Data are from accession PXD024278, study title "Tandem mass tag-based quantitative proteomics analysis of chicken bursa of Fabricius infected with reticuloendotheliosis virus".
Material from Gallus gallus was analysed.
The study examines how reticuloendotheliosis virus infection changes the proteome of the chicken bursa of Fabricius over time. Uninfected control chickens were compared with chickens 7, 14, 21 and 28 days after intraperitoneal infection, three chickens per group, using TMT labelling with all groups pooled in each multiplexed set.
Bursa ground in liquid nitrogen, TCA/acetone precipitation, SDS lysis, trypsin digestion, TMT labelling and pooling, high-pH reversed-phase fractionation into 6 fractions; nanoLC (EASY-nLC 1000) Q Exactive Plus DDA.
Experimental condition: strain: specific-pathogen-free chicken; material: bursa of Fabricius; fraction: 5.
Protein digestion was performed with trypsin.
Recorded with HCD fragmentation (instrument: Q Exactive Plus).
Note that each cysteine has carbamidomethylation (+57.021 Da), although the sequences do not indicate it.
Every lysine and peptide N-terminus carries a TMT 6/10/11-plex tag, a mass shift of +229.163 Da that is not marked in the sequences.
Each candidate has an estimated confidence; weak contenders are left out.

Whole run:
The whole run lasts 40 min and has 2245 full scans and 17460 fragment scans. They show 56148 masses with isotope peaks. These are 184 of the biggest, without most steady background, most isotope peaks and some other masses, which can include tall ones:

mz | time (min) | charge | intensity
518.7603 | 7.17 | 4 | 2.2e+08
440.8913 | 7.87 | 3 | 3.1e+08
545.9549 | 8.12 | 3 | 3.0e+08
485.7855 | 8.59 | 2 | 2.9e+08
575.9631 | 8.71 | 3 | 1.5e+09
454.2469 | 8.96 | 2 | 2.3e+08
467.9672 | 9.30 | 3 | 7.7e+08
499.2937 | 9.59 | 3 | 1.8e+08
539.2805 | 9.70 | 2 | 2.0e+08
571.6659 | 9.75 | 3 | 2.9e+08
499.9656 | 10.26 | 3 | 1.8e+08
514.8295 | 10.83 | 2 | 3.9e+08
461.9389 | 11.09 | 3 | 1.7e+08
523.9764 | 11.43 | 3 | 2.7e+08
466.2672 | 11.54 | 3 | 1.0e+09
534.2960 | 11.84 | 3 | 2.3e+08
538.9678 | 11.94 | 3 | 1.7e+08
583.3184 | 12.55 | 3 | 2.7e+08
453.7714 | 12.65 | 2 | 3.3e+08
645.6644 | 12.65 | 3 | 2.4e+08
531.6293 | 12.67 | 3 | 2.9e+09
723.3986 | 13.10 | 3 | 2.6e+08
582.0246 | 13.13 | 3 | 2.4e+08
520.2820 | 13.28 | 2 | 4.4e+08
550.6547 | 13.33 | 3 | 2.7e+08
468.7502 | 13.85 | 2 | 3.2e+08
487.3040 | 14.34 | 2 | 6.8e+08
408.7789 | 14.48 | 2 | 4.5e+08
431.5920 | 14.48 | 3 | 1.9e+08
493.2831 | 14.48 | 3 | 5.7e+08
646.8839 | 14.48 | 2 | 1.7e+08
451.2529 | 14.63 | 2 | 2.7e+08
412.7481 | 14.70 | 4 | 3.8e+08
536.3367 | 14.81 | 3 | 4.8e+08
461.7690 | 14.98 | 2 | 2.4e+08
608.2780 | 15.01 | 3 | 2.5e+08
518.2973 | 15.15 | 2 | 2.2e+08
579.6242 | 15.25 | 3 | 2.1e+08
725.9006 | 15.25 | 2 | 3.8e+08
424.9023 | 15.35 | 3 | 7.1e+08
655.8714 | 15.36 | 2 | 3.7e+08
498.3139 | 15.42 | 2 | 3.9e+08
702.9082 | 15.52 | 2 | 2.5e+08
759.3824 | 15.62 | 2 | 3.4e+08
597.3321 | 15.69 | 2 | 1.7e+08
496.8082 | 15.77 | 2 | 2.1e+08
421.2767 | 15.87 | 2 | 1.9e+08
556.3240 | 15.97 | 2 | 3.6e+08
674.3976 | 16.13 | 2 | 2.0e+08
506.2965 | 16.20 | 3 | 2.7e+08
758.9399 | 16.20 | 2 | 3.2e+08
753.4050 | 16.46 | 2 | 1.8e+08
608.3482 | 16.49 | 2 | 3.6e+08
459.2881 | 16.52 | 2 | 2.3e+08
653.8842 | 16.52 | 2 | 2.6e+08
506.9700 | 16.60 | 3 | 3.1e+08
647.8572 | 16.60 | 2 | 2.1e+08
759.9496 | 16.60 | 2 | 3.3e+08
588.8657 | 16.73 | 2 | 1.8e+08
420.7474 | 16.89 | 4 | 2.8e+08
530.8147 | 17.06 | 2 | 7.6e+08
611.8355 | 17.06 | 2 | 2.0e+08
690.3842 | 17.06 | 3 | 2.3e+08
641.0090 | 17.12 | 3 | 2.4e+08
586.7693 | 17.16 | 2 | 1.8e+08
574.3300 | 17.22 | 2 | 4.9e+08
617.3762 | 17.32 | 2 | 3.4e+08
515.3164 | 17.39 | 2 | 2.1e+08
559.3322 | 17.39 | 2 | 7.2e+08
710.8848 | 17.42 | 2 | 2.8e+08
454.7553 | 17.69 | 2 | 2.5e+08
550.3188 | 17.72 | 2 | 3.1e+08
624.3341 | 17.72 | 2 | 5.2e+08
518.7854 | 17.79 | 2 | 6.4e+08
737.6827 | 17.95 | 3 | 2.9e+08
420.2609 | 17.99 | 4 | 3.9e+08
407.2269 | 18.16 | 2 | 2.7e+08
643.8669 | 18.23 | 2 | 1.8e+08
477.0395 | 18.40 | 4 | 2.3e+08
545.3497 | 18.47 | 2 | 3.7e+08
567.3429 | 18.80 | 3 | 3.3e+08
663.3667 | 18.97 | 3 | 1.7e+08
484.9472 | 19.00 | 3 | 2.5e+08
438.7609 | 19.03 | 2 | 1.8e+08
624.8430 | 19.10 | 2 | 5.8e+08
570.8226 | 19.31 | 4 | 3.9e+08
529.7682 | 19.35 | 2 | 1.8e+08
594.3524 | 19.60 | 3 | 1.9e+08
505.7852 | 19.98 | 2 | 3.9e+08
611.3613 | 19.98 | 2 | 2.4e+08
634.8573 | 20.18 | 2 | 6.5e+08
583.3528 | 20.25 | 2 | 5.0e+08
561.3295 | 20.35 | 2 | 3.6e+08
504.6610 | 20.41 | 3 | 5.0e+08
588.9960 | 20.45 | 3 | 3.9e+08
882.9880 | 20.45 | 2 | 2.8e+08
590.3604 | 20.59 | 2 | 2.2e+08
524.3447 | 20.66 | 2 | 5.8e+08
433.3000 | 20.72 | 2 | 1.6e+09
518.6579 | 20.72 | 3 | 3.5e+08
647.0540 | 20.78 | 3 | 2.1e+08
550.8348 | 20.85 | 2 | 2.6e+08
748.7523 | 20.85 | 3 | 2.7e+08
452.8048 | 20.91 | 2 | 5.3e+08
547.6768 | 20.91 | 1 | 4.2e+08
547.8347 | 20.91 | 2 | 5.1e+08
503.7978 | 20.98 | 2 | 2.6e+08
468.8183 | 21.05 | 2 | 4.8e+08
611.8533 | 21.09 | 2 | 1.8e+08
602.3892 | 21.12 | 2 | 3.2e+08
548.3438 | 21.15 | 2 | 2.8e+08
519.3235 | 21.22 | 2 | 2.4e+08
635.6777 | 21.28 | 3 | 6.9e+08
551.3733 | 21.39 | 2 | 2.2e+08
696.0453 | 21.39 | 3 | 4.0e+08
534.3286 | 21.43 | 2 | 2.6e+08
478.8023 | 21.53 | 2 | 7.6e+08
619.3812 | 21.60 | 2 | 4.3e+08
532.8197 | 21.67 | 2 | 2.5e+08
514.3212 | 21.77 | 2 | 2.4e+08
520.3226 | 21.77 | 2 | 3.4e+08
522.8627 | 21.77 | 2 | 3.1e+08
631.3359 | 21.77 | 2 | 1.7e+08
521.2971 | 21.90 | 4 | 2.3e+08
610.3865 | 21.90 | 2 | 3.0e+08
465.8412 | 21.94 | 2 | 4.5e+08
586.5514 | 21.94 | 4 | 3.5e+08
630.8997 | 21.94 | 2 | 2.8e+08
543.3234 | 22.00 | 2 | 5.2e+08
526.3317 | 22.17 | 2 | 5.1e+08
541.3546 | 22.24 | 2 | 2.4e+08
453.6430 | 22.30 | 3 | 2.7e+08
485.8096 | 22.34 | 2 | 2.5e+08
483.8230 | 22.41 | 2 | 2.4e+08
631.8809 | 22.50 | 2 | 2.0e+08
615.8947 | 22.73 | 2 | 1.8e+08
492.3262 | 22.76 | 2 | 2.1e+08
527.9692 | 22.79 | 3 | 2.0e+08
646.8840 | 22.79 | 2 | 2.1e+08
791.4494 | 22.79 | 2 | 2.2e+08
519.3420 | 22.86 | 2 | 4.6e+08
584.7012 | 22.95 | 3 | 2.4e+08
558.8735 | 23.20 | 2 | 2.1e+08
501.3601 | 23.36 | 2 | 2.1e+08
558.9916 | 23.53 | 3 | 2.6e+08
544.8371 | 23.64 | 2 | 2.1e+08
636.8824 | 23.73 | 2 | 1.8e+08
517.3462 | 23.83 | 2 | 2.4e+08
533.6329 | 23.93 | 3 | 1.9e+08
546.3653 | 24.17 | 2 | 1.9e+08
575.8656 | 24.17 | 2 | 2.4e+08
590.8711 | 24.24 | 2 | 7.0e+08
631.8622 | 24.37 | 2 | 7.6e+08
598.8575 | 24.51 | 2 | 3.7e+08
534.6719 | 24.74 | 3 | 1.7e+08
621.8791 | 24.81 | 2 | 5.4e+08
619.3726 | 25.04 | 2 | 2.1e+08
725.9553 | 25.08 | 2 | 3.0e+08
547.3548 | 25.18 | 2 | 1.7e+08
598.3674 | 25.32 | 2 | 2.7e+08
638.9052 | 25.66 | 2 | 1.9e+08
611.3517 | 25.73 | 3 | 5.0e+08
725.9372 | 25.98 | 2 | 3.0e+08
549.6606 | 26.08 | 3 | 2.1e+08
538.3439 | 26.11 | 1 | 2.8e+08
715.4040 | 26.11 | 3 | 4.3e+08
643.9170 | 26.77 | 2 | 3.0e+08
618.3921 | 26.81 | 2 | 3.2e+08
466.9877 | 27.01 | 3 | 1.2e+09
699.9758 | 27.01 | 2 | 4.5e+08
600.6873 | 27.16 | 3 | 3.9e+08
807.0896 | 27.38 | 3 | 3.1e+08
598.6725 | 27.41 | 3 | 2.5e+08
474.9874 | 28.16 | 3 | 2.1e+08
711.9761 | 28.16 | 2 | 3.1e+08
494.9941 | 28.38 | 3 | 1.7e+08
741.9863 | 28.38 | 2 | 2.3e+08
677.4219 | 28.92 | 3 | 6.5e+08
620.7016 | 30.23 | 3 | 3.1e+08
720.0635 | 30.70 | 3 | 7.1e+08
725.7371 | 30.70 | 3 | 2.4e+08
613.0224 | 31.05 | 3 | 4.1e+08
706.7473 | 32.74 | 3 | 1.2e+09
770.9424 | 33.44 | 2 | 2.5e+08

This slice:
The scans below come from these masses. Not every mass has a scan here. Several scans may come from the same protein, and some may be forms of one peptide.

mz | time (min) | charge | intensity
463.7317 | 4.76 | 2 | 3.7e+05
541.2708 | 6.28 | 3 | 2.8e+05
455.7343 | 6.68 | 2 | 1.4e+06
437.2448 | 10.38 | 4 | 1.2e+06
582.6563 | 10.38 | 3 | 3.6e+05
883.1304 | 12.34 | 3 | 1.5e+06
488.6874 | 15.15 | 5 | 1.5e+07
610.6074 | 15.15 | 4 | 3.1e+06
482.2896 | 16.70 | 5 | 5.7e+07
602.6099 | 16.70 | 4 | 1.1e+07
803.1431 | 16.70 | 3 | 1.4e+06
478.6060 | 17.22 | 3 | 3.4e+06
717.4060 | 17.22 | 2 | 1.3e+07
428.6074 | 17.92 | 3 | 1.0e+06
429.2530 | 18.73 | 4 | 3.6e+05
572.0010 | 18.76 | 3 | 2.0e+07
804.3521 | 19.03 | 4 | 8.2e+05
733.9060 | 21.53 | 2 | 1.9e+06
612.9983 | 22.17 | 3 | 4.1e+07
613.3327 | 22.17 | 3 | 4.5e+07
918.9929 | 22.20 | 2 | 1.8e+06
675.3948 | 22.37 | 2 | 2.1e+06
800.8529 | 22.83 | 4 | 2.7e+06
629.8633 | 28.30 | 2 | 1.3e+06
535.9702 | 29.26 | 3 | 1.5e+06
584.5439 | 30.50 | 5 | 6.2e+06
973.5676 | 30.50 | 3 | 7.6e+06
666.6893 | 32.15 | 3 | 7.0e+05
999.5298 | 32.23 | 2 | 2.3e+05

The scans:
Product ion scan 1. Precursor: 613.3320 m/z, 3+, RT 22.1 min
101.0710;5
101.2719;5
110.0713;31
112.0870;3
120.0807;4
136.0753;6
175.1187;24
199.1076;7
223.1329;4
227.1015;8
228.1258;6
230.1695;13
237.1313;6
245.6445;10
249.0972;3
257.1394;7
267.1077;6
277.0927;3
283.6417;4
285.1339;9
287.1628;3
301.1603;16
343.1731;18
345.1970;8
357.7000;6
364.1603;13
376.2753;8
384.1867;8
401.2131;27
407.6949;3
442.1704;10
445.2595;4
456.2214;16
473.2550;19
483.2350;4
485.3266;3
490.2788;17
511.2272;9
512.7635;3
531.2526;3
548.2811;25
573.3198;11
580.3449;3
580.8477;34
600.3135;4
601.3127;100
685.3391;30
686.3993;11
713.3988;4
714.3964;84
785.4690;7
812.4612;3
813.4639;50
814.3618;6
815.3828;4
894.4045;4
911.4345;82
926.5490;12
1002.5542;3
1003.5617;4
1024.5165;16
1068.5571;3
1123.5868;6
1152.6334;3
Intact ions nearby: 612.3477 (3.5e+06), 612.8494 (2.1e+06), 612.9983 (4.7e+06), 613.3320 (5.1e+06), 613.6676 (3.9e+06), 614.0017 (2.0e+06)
Suggested sequence: DQQLVLPEHFPER at M+1, 0.99
Matched peaks: [(175.12, "y1"), (401.21, "y3"), (548.28, "y4"), (685.34, "y5"), (343.17, "y5++"), (407.69, "y6++"), (911.43, "y7"), (456.22, "y7++"), (1024.52, "y8"), (512.76, "y8++"), (1123.59, "y9"), (345.20, "b1"), (473.26, "b2"), (601.31, "b3"), (714.40, "b4"), (813.46, "b5"), (926.55, "b6"), (1152.63, "b8"), (384.19, "y3-NH3"), (531.25, "y4-NH3"), (894.40, "y7-NH3"), (445.26, "a2"), (573.32, "a3"), (686.40, "a4"), (785.47, "a5"), (199.11, "internal-PE-CO"), (227.10, "internal-PE"), (249.10, "internal-EH-H2O"), (257.14, "internal-HF-CO"), (267.11, "internal-EH"), (285.13, "internal-HF"), (364.16, "internal-PEH"), (511.23, "internal-PEHF"), (101.07, "imm. Q"), (110.07, "imm. H"), (112.09, "imm. R-NH3"), (120.08, "imm. F"), (230.17, "tag ion")]

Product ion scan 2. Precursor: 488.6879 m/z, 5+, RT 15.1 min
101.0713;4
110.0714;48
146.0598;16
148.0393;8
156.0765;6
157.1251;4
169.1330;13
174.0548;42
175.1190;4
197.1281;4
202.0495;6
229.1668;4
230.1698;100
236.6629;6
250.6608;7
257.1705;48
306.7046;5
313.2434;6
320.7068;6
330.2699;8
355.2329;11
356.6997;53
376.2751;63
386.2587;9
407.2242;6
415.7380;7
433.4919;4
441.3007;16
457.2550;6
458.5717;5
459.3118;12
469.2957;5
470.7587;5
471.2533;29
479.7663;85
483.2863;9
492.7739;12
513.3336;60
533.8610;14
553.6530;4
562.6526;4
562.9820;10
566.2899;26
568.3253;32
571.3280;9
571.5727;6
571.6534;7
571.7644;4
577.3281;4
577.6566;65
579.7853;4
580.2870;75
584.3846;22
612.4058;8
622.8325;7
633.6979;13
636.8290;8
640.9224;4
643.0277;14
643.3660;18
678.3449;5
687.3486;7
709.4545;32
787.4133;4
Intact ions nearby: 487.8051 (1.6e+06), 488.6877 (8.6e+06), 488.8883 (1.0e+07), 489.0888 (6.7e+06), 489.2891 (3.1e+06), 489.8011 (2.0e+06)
Suggested sequence: RNPDTQW[+31.9898]ITKPVHK, 0.90
Matched peaks: [(376.28, "y1"), (513.33, "y2"), (257.17, "y2++"), (612.41, "y3"), (306.70, "y3++"), (709.45, "y4"), (355.23, "y4++"), (533.86, "y5++"), (584.38, "y6++"), (640.92, "y7++"), (250.66, "b2++"), (356.70, "b4++"), (407.22, "b5++"), (471.25, "b6++"), (580.29, "b7++"), (636.83, "b8++"), (687.35, "b9++"), (577.66, "b10+++"), (643.03, "b12+++"), (483.29, "b2-NH3"), (678.34, "b9-H2O++"), (169.13, "internal-PV-CO"), (197.13, "internal-PV"), (441.30, "internal-TK-H2O"), (459.31, "internal-TK"), (101.07, "imm. Q"), (110.07, "imm. H"), (230.17, "tag ion"), (643.37, "b12+++ 13C")]

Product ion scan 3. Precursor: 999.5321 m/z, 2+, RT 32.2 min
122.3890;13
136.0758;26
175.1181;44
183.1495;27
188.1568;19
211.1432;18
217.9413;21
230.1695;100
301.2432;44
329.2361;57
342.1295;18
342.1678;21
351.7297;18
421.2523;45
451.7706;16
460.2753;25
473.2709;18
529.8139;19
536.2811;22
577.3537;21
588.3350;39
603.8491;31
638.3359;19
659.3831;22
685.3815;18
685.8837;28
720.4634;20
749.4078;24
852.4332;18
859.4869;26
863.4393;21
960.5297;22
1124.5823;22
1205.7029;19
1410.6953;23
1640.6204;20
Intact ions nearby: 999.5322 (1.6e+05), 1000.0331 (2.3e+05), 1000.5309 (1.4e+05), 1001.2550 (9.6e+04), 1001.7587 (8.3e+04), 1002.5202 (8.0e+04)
Suggested sequence: VMQASLTYLPEDFVR, 0.99
Matched peaks: [(175.12, "y1"), (421.25, "y3"), (536.28, "y4"), (329.24, "b1"), (460.28, "b2"), (588.34, "b3"), (859.49, "b6"), (960.53, "b7"), (301.24, "a1"), (342.13, "internal-PED"), (136.08, "imm. Y"), (230.17, "tag ion")]

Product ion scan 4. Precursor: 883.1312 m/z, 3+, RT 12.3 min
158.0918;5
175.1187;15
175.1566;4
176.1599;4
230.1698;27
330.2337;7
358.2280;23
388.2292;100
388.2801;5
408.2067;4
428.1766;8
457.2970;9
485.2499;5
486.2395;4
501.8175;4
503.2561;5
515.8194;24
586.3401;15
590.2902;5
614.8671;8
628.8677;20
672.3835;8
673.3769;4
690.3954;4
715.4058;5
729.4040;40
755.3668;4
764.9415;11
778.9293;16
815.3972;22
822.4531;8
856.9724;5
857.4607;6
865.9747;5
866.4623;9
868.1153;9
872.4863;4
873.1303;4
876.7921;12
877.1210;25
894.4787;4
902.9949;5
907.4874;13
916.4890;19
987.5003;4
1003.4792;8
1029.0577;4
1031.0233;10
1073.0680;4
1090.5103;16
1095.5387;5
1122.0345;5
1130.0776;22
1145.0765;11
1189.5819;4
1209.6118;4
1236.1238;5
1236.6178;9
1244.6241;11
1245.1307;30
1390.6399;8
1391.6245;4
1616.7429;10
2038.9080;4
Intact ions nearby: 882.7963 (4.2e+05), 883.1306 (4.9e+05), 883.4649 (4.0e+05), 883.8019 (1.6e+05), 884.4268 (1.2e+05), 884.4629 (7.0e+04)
Suggested sequence: QVESKPESNVSSTPQSN[+0.9840]GGVR at M+1, 0.90
Matched peaks: [(175.12, "y1"), (388.23, "y4"), (503.26, "y5"), (590.29, "y6"), (815.40, "y8"), (408.21, "y8++"), (1003.48, "y10"), (1090.51, "y11"), (1189.58, "y12"), (1390.64, "y14"), (1616.74, "y16"), (987.50, "y17++"), (1031.02, "y18++"), (1095.54, "y19++"), (1145.08, "y20++"), (358.23, "b1"), (457.30, "b2"), (586.34, "b3"), (673.38, "b4"), (515.82, "b5++"), (628.87, "b7++"), (672.38, "b8++"), (729.40, "b9++"), (778.93, "b10++"), (822.45, "b11++"), (865.97, "b12++"), (916.49, "b13++"), (1029.06, "b15++"), (1130.08, "b17++"), (1236.62, "b20++"), (158.09, "y1-NH3"), (486.24, "y5-NH3"), (856.97, "b12-H2O++"), (857.46, "b12-NH3++"), (907.49, "b13-H2O++"), (330.23, "a1"), (876.79, "precursor-H2O+++"), (877.12, "precursor-NH3+++"), (428.18, "internal-PESN"), (230.17, "tag ion")]

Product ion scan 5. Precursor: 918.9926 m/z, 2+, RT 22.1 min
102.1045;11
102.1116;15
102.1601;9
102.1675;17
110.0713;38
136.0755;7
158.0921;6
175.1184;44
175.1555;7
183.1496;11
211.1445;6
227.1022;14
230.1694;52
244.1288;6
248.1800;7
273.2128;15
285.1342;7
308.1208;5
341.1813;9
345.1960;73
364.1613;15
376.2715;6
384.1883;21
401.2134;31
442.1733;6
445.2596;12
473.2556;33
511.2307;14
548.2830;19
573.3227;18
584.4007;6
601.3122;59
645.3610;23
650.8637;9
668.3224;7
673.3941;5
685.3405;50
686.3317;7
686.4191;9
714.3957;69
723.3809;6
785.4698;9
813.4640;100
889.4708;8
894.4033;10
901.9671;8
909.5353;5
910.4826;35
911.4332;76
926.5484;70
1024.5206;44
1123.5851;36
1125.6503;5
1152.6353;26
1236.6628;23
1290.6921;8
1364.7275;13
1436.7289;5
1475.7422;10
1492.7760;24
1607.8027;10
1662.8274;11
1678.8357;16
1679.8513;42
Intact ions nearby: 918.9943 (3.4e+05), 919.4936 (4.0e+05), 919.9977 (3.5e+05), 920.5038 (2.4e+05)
Suggested sequence: DQQLVLPEHFPER, 0.99
Matched peaks: [(175.12, "y1"), (401.21, "y3"), (548.28, "y4"), (685.34, "y5"), (911.43, "y7"), (1024.52, "y8"), (1123.59, "y9"), (1236.66, "y10"), (1364.73, "y11"), (1492.78, "y12"), (345.20, "b1"), (473.26, "b2"), (601.31, "b3"), (714.40, "b4"), (813.46, "b5"), (926.55, "b6"), (1152.64, "b8"), (158.09, "y1-NH3"), (384.19, "y3-NH3"), (894.40, "y7-NH3"), (445.26, "a2"), (573.32, "a3"), (785.47, "a5"), (910.48, "precursor-NH3++"), (183.15, "internal-LP-CO"), (211.14, "internal-LP"), (227.10, "internal-PE"), (285.13, "internal-HF"), (364.16, "internal-PEH"), (511.23, "internal-PEHF"), (110.07, "imm. H"), (230.17, "tag ion")]

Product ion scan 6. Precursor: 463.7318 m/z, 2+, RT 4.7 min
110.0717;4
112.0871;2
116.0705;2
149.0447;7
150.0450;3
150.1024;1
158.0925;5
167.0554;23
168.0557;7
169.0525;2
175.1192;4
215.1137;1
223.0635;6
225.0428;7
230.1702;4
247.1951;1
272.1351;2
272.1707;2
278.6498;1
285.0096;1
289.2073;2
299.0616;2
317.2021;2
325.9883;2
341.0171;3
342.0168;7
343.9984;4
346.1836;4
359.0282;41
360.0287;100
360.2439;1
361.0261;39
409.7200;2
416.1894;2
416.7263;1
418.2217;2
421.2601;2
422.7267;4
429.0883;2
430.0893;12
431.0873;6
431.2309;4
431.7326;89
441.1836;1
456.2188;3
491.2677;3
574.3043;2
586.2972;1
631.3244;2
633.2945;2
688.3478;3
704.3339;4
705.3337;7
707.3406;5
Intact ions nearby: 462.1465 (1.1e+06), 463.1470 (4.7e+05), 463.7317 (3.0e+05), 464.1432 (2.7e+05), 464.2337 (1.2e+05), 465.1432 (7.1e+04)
Suggested sequence: SSSM[+15.9949]GGR, 0.90
Matched peaks: [(175.12, "y1"), (317.20, "b1"), (491.27, "b3"), (158.09, "y1-NH3"), (215.11, "y2-NH3"), (272.14, "y3-NH3"), (574.30, "b4-CH4SO"), (631.32, "b5-CH4SO"), (688.35, "b6-CH4SO"), (289.21, "a1"), (431.73, "precursor-CH4SO++"), (112.09, "imm. R-NH3"), (230.17, "tag ion")]

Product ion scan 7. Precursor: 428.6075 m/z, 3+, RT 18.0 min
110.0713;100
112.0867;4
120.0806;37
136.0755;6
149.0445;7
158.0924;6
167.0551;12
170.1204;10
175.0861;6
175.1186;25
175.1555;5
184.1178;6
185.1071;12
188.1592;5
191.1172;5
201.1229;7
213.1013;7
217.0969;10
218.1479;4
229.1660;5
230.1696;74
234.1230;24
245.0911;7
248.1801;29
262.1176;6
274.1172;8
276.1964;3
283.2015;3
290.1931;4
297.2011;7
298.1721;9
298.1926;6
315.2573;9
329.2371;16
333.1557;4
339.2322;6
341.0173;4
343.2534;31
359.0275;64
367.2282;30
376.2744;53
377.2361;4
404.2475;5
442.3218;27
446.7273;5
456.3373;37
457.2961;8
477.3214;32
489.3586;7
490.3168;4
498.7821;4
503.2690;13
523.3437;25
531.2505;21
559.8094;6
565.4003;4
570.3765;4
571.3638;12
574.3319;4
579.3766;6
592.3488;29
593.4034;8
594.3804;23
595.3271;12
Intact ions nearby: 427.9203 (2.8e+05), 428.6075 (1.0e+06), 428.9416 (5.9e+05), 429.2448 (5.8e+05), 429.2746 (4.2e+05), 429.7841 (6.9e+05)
Suggested sequence: VIHIDTK, 0.75
Matched peaks: [(376.27, "y1"), (477.32, "y2"), (592.35, "y3"), (329.24, "b1"), (442.32, "b2"), (579.38, "b3"), (290.19, "b3++"), (404.25, "b5++"), (574.33, "y3-H2O"), (110.07, "imm. H"), (230.17, "tag ion")]

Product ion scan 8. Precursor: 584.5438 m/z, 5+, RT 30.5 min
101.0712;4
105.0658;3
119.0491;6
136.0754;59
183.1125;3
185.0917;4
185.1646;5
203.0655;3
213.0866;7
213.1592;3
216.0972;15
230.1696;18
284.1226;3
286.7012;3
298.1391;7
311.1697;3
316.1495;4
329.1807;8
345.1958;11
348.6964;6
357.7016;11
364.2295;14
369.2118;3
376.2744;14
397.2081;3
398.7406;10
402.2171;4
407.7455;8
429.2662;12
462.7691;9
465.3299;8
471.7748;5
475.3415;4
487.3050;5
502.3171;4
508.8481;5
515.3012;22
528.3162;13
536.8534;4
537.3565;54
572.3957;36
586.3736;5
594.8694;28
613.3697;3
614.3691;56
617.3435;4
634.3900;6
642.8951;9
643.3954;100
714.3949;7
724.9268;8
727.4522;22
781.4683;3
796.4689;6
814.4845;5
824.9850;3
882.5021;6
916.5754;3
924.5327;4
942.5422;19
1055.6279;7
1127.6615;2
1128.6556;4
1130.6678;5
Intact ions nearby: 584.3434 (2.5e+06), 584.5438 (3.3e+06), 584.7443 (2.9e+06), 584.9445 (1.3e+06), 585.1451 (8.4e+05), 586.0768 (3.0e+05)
Suggested sequence: DGVILCELM[+15.9949]NKLQPNSVRK at M+1, 0.25; VDVAISTSSLARALQPSILMLM[+15.9949]K, 0.10
Matched peaks (top candidate): [(376.27, "y1"), (345.20, "b1"), (402.22, "b2"), (614.37, "b4"), (727.45, "b5"), (586.37, "a4"), (101.07, "imm. Q"), (230.17, "tag ion")]

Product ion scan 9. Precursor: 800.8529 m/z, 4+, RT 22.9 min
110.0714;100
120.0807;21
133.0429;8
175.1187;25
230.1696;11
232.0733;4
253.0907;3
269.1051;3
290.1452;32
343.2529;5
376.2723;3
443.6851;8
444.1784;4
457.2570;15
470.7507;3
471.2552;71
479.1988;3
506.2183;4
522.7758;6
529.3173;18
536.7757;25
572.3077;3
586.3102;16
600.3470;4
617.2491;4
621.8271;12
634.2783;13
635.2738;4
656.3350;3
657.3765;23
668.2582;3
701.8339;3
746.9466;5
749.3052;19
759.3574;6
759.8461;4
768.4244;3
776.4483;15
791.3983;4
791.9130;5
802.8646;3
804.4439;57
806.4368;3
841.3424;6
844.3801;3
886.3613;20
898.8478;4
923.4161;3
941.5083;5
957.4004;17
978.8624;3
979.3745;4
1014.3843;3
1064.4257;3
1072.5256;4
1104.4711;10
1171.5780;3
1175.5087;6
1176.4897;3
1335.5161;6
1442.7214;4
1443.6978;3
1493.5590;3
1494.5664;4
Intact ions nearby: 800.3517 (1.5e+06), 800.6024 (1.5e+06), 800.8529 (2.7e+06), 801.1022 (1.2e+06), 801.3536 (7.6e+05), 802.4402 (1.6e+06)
Suggested sequence: LADAGFHMVACN[+0.9840]STGTCAFAHDQTDDR at M+2, 0.90
Matched peaks: [(175.12, "y1"), (290.15, "y2"), (506.22, "y4"), (634.28, "y5"), (749.31, "y6"), (886.36, "y7"), (443.69, "y7++"), (957.40, "y8"), (479.20, "y8++"), (1104.47, "y9"), (1175.51, "y10"), (841.34, "y15++"), (898.85, "y16++"), (978.86, "y17++"), (1014.38, "y18++"), (343.25, "b1"), (529.32, "b3"), (600.35, "b4"), (657.38, "b5"), (804.44, "b6"), (941.51, "b7"), (471.26, "b7++"), (536.78, "b8++"), (586.31, "b9++"), (621.83, "b10++"), (701.83, "b11++"), (759.36, "b12++"), (802.86, "b13++"), (617.25, "y5-NH3"), (844.38, "b14-H2O++"), (923.42, "b16-H2O++"), (776.45, "a6"), (232.07, "internal-AC"), (253.09, "internal-HD"), (269.11, "internal-HM"), (110.07, "imm. H"), (120.08, "imm. F"), (133.04, "imm. C(cam)"), (230.17, "tag ion")]

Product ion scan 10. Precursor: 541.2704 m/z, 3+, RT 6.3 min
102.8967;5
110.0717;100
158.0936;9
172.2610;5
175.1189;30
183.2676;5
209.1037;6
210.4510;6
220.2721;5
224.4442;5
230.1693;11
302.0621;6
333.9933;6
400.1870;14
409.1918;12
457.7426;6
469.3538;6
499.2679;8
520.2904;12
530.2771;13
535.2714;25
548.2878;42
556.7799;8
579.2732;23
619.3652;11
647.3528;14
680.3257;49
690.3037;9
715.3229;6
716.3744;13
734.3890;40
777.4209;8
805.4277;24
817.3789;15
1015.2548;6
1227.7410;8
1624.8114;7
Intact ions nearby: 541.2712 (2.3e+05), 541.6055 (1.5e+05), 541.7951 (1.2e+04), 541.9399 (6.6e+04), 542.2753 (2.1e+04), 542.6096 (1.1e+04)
Suggested sequence: SSGSVSAHTSSTER, 0.99
Matched peaks: [(175.12, "y1"), (579.27, "y5"), (680.33, "y6"), (817.38, "y7"), (409.19, "y7++"), (548.29, "b4"), (647.35, "b5"), (734.39, "b6"), (805.43, "b7"), (158.09, "y1-NH3"), (400.19, "y7-H2O++"), (530.28, "b4-H2O"), (716.37, "b6-H2O"), (556.78, "b10-H2O++"), (520.29, "a4"), (619.37, "a5"), (535.27, "precursor-H2O+++"), (209.10, "internal-AH"), (110.07, "imm. H"), (230.17, "tag ion")]

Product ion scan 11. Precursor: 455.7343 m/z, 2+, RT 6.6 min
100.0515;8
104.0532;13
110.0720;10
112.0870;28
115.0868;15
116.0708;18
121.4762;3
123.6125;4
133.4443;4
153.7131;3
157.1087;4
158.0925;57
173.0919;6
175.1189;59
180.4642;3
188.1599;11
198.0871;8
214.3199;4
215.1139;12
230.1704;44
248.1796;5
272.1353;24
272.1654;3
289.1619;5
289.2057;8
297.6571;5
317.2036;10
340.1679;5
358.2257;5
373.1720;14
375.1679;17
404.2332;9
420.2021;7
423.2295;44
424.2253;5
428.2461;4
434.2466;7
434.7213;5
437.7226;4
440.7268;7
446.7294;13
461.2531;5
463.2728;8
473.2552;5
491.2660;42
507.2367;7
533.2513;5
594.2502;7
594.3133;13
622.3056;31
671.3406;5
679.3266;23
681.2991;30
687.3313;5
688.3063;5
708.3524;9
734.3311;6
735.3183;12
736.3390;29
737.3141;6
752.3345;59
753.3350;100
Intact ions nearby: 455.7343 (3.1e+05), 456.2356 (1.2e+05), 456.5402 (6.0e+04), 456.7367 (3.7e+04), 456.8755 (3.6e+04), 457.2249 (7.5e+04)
Compared with scan 6, this peptide measures about 16.00 Da lighter. Shared peaks include scan 6's b1, b3 and y1.
Suggested sequence: SSSMGGR, 0.99
Matched peaks: [(175.12, "y1"), (289.16, "y3"), (420.20, "y4"), (507.24, "y5"), (317.20, "b1"), (404.23, "b2"), (491.27, "b3"), (622.31, "b4"), (679.33, "b5"), (157.11, "y1-H2O"), (158.09, "y1-NH3"), (215.11, "y2-NH3"), (272.14, "y3-NH3"), (473.26, "b3-H2O"), (289.21, "a1"), (463.27, "a3"), (594.31, "a4"), (446.73, "precursor-H2O++"), (104.05, "imm. M"), (112.09, "imm. R-NH3"), (230.17, "tag ion")]

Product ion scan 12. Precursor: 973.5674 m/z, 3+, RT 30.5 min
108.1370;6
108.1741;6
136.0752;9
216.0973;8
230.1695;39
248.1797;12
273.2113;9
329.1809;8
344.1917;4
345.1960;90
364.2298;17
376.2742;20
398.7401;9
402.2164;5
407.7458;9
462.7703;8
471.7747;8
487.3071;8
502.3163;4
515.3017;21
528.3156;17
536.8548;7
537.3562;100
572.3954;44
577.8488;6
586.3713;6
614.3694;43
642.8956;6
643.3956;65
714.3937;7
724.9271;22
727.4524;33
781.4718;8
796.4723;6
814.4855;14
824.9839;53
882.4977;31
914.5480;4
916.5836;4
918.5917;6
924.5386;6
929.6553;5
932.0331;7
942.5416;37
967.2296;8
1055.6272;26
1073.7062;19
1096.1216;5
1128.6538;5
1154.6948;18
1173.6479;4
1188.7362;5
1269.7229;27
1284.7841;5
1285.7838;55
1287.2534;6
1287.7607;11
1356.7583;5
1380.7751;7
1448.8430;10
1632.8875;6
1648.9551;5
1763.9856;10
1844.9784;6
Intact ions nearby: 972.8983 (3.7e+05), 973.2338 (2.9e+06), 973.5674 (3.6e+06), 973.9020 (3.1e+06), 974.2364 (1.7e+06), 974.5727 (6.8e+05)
Suggested sequence: DGVILCELM[+15.9949]NKLQPNSVRK at M+1, 0.40; VDVAISTSSLARALQPSILMLM[+15.9949]K, 0.10
Matched peaks (top candidate): [(376.27, "y1"), (345.20, "b1"), (402.22, "b2"), (614.37, "b4"), (727.45, "b5"), (586.37, "a4"), (230.17, "tag ion")]

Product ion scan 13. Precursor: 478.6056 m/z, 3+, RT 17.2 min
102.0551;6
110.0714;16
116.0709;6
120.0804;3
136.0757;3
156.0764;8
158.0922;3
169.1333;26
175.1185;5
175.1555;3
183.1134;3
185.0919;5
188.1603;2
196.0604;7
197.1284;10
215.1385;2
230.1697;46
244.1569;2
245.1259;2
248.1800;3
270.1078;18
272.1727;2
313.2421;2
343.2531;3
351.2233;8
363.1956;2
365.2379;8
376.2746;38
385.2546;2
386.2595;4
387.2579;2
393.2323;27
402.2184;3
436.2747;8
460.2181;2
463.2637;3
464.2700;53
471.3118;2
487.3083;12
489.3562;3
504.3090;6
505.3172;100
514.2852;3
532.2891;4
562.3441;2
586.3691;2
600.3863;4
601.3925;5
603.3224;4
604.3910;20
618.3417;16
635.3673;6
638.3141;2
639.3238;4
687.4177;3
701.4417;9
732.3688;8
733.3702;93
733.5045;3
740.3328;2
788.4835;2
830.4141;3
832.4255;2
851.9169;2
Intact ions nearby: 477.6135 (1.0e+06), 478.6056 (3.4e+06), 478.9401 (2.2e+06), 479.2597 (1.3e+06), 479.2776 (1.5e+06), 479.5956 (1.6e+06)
Suggested sequence: YAPGDPVEK, 0.99
Matched peaks: [(376.27, "y1"), (505.32, "y2"), (604.39, "y3"), (701.44, "y4"), (351.22, "y4++"), (393.23, "b1"), (464.27, "b2"), (618.34, "b4"), (733.37, "b5"), (830.41, "b6"), (487.31, "y2-H2O"), (244.16, "y2-H2O++"), (586.37, "y3-H2O"), (365.24, "a1"), (436.27, "a2"), (169.13, "internal-PV-CO"), (197.13, "internal-PV"), (270.11, "internal-PGD"), (102.06, "imm. E"), (136.08, "imm. Y"), (230.17, "tag ion")]

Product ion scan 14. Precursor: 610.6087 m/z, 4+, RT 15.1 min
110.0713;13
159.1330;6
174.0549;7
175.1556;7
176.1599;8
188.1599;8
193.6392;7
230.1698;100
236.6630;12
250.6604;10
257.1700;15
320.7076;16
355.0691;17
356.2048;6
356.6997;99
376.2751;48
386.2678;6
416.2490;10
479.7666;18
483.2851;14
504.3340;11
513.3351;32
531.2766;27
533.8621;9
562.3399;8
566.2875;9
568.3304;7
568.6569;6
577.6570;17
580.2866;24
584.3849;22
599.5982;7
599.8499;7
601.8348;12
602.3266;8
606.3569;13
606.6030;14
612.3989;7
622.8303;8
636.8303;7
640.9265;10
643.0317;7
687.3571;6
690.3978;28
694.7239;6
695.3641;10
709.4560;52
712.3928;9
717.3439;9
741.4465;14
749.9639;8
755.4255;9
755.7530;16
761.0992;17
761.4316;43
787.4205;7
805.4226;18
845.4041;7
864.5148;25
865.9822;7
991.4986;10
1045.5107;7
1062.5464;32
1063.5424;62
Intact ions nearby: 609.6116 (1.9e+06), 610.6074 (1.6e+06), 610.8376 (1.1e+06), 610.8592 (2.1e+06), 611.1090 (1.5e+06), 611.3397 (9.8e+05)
Same neutral mass as scan 2, in a different charge state and at about the same time. The peaks in common include that scan's y1, y2, y2++, y3, y4, y5++, y6++ and y7++.
Suggested sequence: RNPDTQW[+31.9898]ITKPVHK, 0.90
Matched peaks: [(376.28, "y1"), (513.34, "y2"), (257.17, "y2++"), (612.40, "y3"), (709.46, "y4"), (533.86, "y5++"), (584.38, "y6++"), (640.93, "y7++"), (749.96, "y8++"), (864.51, "y10++"), (386.27, "b1"), (193.64, "b1++"), (250.66, "b2++"), (712.39, "b4"), (356.70, "b4++"), (580.29, "b7++"), (636.83, "b8++"), (687.36, "b9++"), (865.98, "b10++"), (577.66, "b10+++"), (643.03, "b12+++"), (741.45, "y8-NH3++"), (483.29, "b2-NH3"), (695.36, "b4-NH3"), (110.07, "imm. H"), (230.17, "tag ion")]

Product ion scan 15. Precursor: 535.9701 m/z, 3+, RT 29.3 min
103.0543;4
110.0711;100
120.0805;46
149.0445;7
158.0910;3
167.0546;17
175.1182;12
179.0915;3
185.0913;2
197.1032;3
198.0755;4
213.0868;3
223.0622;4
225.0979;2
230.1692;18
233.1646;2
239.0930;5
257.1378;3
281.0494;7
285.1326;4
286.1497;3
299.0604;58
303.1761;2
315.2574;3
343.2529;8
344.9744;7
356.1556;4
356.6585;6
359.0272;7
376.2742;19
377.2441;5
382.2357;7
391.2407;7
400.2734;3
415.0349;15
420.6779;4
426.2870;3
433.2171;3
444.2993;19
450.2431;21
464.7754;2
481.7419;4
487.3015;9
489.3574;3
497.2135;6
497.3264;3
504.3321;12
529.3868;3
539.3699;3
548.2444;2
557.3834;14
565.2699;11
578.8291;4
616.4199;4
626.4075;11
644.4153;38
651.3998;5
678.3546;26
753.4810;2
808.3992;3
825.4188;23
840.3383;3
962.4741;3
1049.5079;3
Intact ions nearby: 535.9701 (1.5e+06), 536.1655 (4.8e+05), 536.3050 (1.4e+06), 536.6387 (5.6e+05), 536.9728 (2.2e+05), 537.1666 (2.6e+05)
Suggested sequence: LTISHFLDFQR, 0.99
Matched peaks: [(175.12, "y1"), (303.18, "y2"), (450.24, "y3"), (565.27, "y4"), (678.35, "y5"), (825.42, "y6"), (962.47, "y7"), (481.74, "y7++"), (1049.51, "y8"), (343.25, "b1"), (444.30, "b2"), (557.38, "b3"), (644.42, "b4"), (391.24, "b5++"), (464.78, "b6++"), (578.83, "b8++"), (158.09, "y1-NH3"), (286.15, "y2-NH3"), (433.22, "y3-NH3"), (548.24, "y4-NH3"), (808.40, "y6-NH3"), (426.29, "b2-H2O"), (539.37, "b3-H2O"), (626.41, "b4-H2O"), (382.24, "b5-H2O++"), (315.26, "a1"), (529.39, "a3"), (616.42, "a4"), (197.10, "internal-SH-CO"), (225.10, "internal-SH"), (257.14, "internal-HF-CO"), (285.13, "internal-HF"), (110.07, "imm. H"), (120.08, "imm. F"), (230.17, "tag ion")]

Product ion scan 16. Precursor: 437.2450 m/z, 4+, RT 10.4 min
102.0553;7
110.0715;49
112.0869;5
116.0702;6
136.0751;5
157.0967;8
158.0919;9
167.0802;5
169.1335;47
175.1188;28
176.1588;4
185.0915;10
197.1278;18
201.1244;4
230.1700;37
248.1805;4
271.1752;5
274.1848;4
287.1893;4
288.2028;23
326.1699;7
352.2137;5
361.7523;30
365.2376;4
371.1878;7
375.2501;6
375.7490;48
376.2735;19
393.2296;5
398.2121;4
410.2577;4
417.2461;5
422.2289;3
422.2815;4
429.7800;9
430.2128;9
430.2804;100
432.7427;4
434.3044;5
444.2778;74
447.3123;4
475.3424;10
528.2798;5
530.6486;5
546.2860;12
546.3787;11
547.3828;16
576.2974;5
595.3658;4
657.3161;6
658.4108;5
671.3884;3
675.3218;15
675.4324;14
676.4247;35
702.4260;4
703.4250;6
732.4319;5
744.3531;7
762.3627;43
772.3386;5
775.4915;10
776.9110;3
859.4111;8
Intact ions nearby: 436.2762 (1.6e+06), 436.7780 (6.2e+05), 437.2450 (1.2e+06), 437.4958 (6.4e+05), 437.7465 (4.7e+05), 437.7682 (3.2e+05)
Suggested sequence: YKHPSEEELR, 0.99
Matched peaks: [(175.12, "y1"), (288.20, "y2"), (417.25, "y3"), (546.29, "y4"), (675.32, "y5"), (762.36, "y6"), (859.41, "y7"), (430.21, "y7++"), (393.23, "b1"), (375.75, "b2++"), (444.28, "b3++"), (158.09, "y1-NH3"), (271.18, "y2-NH3"), (528.28, "y4-H2O"), (657.32, "y5-H2O"), (744.35, "y6-H2O"), (365.24, "a1"), (432.74, "precursor-H2O++++"), (157.10, "internal-PS-CO"), (167.08, "internal-PS-H2O"), (185.09, "internal-PS"), (102.06, "imm. E"), (110.07, "imm. H"), (112.09, "imm. R-NH3"), (136.08, "imm. Y"), (230.17, "tag ion")]

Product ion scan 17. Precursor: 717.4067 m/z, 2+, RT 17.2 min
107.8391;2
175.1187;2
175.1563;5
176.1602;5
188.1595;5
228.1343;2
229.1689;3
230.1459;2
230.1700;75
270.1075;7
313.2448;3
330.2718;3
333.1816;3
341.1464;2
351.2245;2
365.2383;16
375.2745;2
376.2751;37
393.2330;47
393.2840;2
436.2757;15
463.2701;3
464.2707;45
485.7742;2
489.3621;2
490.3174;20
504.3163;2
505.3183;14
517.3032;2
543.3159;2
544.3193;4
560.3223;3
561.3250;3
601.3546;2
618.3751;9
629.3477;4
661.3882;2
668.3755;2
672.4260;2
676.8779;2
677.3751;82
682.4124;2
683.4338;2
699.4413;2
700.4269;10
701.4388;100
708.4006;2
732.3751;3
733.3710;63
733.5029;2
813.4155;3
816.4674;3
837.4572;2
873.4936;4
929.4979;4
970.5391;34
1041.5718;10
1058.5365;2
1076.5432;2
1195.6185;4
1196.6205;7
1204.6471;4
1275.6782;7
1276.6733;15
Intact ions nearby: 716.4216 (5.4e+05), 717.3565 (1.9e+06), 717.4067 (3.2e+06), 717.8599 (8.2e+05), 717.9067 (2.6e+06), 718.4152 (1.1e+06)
Same neutral mass as scan 13, in a different charge state and at about the same time. Recurring here: that scan's b1, b2, b5, y1, y2, y4 and y4++.
Suggested sequence: YAPGDPVEK, 0.99
Matched peaks: [(376.28, "y1"), (505.32, "y2"), (701.44, "y4"), (351.22, "y4++"), (816.47, "y5"), (873.49, "y6"), (970.54, "y7"), (485.77, "y7++"), (1041.57, "y8"), (393.23, "b1"), (464.27, "b2"), (561.33, "b3"), (733.37, "b5"), (929.50, "b7"), (1058.54, "b8"), (683.43, "y4-H2O"), (543.32, "b3-H2O"), (365.24, "a1"), (436.28, "a2"), (708.40, "precursor-H2O++"), (270.11, "internal-PGD"), (341.15, "internal-APGD"), (230.17, "tag ion")]

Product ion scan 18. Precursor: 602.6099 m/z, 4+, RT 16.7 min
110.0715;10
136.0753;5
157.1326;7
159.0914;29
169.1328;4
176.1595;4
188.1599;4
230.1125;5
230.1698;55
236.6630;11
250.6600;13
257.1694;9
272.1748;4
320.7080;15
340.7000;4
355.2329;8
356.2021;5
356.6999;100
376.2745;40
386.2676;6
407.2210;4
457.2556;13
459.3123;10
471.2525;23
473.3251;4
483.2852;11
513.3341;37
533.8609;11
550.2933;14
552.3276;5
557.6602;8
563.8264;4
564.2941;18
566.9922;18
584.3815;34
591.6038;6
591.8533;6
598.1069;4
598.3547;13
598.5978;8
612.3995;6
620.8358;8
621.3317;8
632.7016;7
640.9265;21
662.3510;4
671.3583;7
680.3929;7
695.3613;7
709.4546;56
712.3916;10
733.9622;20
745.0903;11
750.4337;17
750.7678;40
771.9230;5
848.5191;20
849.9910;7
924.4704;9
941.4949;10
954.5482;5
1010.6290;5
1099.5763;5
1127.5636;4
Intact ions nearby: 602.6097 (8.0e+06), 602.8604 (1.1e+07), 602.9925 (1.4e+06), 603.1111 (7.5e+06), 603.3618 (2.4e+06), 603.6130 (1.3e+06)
Compared with scan 2, the neutral mass is about 31.99 Da lighter. Recurring here: scan 2's y2, y2++, y3, y4, y4++, y5++, y6++ and y7++. Shifted by that mass, divided by the ion's charge: that scan's b7++ to 564.29, b8++ to 620.84, b9++ to 671.36, b10+++ to 566.99.
Suggested sequence: RNPDTQWITKPVHK, 0.99
Matched peaks: [(376.27, "y1"), (513.33, "y2"), (257.17, "y2++"), (612.40, "y3"), (709.45, "y4"), (355.23, "y4++"), (533.86, "y5++"), (584.38, "y6++"), (640.93, "y7++"), (733.96, "y8++"), (848.52, "y10++"), (954.55, "y12++"), (386.27, "b1"), (250.66, "b2++"), (712.39, "b4"), (356.70, "b4++"), (407.22, "b5++"), (941.49, "b6"), (471.25, "b6++"), (1127.56, "b7"), (564.29, "b7++"), (620.84, "b8++"), (671.36, "b9++"), (849.99, "b10++"), (566.99, "b10+++"), (483.29, "b2-NH3"), (695.36, "b4-NH3"), (924.47, "b6-NH3"), (662.35, "b9-H2O++"), (1099.58, "a7"), (598.11, "precursor-H2O++++"), (598.35, "precursor-NH3++++"), (230.11, "internal-TQ"), (459.31, "internal-TK"), (110.07, "imm. H"), (159.09, "imm. W"), (230.17, "tag ion"), (621.33, "b8++ 13C")]

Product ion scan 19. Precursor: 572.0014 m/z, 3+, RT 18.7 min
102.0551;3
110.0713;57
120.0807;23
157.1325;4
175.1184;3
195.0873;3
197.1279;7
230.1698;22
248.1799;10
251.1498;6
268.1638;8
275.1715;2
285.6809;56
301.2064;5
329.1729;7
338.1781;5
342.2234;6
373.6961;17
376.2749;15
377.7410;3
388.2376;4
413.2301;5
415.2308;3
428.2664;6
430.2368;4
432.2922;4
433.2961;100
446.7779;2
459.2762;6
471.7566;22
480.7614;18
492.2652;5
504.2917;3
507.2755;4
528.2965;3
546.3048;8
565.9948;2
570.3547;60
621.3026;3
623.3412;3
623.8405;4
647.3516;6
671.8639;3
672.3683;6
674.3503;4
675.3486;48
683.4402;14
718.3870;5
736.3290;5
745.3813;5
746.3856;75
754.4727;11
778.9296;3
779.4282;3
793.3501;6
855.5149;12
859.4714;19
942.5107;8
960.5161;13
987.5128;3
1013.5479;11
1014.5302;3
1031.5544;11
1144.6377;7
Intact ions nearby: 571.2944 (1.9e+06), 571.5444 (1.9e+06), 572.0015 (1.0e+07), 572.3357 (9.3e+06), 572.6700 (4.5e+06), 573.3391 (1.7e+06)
Suggested sequence: ASASEAITALHGK, 0.99
Matched peaks: [(376.27, "y1"), (433.30, "y2"), (570.35, "y3"), (285.68, "y3++"), (683.44, "y4"), (342.22, "y4++"), (754.47, "y5"), (377.74, "y5++"), (855.51, "y6"), (428.27, "y6++"), (301.21, "b1"), (388.24, "b2"), (459.28, "b3"), (546.30, "b4"), (675.35, "b5"), (746.39, "b6"), (859.47, "b7"), (960.52, "b8"), (1031.55, "b9"), (1144.64, "b10"), (528.30, "b4-H2O"), (942.51, "b8-H2O"), (1013.55, "b9-H2O"), (647.35, "a5"), (718.39, "a6"), (565.99, "precursor-H2O+++"), (195.09, "internal-HG"), (251.15, "internal-LH"), (102.06, "imm. E"), (110.07, "imm. H"), (230.17, "tag ion")]

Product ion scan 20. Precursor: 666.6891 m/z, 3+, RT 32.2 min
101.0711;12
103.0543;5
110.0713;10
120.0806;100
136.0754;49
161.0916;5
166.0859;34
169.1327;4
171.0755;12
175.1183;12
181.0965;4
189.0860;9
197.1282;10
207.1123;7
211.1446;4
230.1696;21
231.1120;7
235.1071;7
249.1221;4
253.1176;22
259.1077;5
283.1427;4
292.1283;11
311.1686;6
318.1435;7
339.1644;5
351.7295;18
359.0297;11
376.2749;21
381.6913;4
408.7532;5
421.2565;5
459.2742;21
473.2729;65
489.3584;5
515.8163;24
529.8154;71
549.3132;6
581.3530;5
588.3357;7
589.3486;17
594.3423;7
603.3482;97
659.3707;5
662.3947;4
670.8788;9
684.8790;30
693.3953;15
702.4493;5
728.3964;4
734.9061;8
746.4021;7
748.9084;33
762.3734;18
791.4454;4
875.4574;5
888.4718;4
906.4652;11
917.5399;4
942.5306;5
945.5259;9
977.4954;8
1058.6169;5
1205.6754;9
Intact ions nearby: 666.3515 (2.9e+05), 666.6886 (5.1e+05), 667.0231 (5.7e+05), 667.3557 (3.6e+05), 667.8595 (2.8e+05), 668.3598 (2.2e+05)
Same neutral mass as scan 3, at another charge and at about the same time. The peaks in common include that scan's b3, y1 and y3.
Suggested sequence: VMQASLTYLPEDFVR, 0.98
Matched peaks: [(175.12, "y1"), (421.26, "y3"), (762.37, "y6"), (381.69, "y6++"), (875.46, "y7"), (588.34, "b3"), (659.37, "b4"), (746.40, "b5"), (728.40, "b5-H2O"), (942.53, "b7-H2O"), (101.07, "imm. Q"), (120.08, "imm. F"), (136.08, "imm. Y"), (230.17, "tag ion")]

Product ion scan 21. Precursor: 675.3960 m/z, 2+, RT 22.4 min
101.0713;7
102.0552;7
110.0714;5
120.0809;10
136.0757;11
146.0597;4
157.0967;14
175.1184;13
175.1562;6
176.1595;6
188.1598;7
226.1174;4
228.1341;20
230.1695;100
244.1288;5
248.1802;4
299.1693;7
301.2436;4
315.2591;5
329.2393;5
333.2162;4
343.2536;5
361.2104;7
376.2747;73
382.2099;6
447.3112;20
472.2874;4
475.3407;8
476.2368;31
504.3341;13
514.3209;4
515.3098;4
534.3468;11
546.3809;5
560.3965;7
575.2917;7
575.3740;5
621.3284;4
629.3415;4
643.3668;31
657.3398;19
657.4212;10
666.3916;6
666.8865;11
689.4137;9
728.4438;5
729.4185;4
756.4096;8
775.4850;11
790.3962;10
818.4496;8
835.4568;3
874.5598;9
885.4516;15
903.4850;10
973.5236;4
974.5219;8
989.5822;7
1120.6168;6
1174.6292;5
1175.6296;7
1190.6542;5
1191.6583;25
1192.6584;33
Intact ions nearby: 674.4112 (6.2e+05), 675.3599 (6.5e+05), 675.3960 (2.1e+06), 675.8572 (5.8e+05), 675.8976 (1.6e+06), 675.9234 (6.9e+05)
Suggested sequence: MDVTNLAK, 0.80
Matched peaks: [(376.27, "y1"), (447.31, "y2"), (560.40, "y3"), (775.49, "y5"), (874.56, "y6"), (989.58, "y7"), (361.21, "b1"), (476.24, "b2"), (790.40, "b5"), (903.49, "b6"), (974.52, "b7"), (657.42, "y4-NH3"), (333.22, "a1"), (666.39, "precursor-H2O++"), (666.89, "precursor-NH3++"), (299.17, "internal-NLA"), (230.17, "tag ion")]

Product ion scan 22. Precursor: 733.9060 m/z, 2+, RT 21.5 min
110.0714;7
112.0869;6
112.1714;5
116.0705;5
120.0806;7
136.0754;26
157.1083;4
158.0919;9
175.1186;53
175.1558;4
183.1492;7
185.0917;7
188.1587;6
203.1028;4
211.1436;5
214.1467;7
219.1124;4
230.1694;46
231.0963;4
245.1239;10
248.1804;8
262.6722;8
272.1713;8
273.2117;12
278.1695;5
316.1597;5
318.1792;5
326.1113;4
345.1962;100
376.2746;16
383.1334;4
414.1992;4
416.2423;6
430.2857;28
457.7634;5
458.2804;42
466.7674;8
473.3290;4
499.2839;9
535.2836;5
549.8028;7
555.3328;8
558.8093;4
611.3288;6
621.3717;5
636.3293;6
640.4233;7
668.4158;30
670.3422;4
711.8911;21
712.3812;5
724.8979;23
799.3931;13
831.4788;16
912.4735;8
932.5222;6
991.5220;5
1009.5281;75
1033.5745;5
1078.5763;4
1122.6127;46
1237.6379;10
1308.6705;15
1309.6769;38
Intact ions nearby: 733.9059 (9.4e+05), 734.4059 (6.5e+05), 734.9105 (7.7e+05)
Suggested sequence: DLPIYTTTASR, 0.99
Matched peaks: [(175.12, "y1"), (535.28, "y5"), (636.33, "y6"), (799.39, "y7"), (912.47, "y8"), (1009.53, "y9"), (1122.61, "y10"), (345.20, "b1"), (458.28, "b2"), (555.33, "b3"), (668.42, "b4"), (831.48, "b5"), (932.52, "b6"), (1033.57, "b7"), (157.11, "y1-H2O"), (158.09, "y1-NH3"), (245.12, "y2-NH3"), (316.16, "y3-NH3"), (991.52, "y9-H2O"), (430.29, "a2"), (640.42, "a4"), (724.90, "precursor-H2O++"), (183.15, "internal-LP-CO"), (185.09, "internal-TT-H2O"), (203.10, "internal-TT"), (211.14, "internal-LP"), (112.09, "imm. R-NH3"), (136.08, "imm. Y"), (230.17, "tag ion")]

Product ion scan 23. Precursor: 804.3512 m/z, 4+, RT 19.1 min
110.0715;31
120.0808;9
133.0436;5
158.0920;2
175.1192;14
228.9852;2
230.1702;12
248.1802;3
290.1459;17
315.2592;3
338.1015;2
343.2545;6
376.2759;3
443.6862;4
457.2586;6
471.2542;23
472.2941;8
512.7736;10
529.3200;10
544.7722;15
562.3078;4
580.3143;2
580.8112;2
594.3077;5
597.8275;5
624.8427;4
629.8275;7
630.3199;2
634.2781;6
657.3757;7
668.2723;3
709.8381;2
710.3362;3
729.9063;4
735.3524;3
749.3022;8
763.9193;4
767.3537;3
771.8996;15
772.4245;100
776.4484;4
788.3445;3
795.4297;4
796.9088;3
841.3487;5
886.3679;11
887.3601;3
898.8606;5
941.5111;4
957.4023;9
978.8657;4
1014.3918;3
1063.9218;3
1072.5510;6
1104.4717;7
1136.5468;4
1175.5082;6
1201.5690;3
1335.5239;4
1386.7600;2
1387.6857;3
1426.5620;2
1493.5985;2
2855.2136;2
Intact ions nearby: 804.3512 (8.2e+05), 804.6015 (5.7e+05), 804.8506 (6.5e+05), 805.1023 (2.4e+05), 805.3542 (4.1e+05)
Suggested sequence: LADAGFHM[+15.9949]VACN[+0.9840]STGTCAFAHDQTDDR, 0.99
Matched peaks: [(175.12, "y1"), (290.15, "y2"), (634.28, "y5"), (749.30, "y6"), (886.37, "y7"), (443.69, "y7++"), (957.40, "y8"), (1104.47, "y9"), (1175.51, "y10"), (1335.52, "y11"), (668.27, "y11++"), (1493.60, "y13"), (841.35, "y15++"), (898.86, "y16++"), (978.87, "y17++"), (1014.39, "y18++"), (1063.92, "y19++"), (343.25, "b1"), (529.32, "b3"), (657.38, "b5"), (941.51, "b7"), (471.25, "b7++"), (544.77, "b8++"), (594.31, "b9++"), (629.83, "b10++"), (709.84, "b11++"), (767.35, "b12++"), (158.09, "y1-NH3"), (315.26, "a1"), (110.07, "imm. H"), (120.08, "imm. F"), (133.04, "imm. C(cam)"), (230.17, "tag ion"), (710.34, "b11++ 13C")]

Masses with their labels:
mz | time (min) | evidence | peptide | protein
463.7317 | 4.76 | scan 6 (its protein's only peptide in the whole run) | SSSM[+15.9949]GGR | RBMXL1 (rests on one peptide)
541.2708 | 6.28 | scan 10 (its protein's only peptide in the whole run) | SSGSVSAHTSSTER | ZNF462 (rests on one peptide)
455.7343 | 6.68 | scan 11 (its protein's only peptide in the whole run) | SSSMGGR | RBMXL1 (rests on one peptide)
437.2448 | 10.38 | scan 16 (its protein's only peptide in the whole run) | YKHPSEEELR | TMEM161A (rests on one peptide)
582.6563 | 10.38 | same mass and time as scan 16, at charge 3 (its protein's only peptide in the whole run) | YKHPSEEELR | TMEM161A (rests on one peptide)
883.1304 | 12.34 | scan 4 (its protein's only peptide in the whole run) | QVESKPESNVSSTPQSN[+0.9840]GGVR at M+1 | RACGAP1 (rests on one peptide)
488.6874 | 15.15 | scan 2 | RNPDTQW[+31.9898]ITKPVHK | RPL15
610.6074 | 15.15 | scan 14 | RNPDTQW[+31.9898]ITKPVHK | RPL15
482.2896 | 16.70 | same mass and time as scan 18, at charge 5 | RNPDTQWITKPVHK | RPL15
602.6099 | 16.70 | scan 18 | RNPDTQWITKPVHK | RPL15
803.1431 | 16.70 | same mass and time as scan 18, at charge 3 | RNPDTQWITKPVHK | RPL15
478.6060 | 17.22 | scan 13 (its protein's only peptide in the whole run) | YAPGDPVEK | NAT10 (rests on one peptide)
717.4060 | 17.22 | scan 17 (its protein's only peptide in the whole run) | YAPGDPVEK | NAT10 (rests on one peptide)
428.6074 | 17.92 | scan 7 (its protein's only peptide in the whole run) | VIHIDTK (uncertain) | IL10RB, if the peptide is right (rests on one peptide)
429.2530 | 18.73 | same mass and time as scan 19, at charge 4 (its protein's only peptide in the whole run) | ASASEAITALHGK | RRM domain-containing protein (Q5ZK78) (rests on one peptide)
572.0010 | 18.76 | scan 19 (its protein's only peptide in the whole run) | ASASEAITALHGK | RRM domain-containing protein (Q5ZK78) (rests on one peptide)
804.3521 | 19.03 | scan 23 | LADAGFHM[+15.9949]VACN[+0.9840]STGTCAFAHDQTDDR | KCTD12B
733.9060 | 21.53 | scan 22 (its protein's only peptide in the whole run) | DLPIYTTTASR | ZDHHC20 (rests on one peptide)
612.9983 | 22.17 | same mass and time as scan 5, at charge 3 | DQQLVLPEHFPER | KCTD12B
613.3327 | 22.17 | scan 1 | DQQLVLPEHFPER at M+1 | KCTD12B
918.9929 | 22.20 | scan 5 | DQQLVLPEHFPER | KCTD12B
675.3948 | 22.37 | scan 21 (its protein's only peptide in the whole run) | MDVTNLAK (uncertain) | RACGAP1, if the peptide is right (rests on one peptide)
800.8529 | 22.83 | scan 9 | LADAGFHMVACN[+0.9840]STGTCAFAHDQTDDR at M+2 | KCTD12B
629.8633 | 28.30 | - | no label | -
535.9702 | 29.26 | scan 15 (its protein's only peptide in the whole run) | LTISHFLDFQR | MICU1 (rests on one peptide)
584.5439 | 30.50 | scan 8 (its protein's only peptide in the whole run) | DGVILCELM[+15.9949]NKLQPNSVRK at M+1 (only a guess) | CNN2, if the peptide is right (rests on one peptide)
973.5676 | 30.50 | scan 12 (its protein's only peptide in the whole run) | DGVILCELM[+15.9949]NKLQPNSVRK at M+1 (only a guess) | CNN2, if the peptide is right (rests on one peptide)
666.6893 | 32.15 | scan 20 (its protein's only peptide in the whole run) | VMQASLTYLPEDFVR | Interleukin-1 receptor-associated kinase-like 2 (Q5F382) (rests on one peptide)
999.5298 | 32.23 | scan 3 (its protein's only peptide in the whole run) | VMQASLTYLPEDFVR | Interleukin-1 receptor-associated kinase-like 2 (Q5F382) (rests on one peptide)

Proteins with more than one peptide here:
- Scans 1, 5, 9 and 23: 2 peptides of BTB domain-containing protein (KCTD12B, A0A1L1RYG0). These scans cover residues 84-96 and 255-281 of its 294 residues.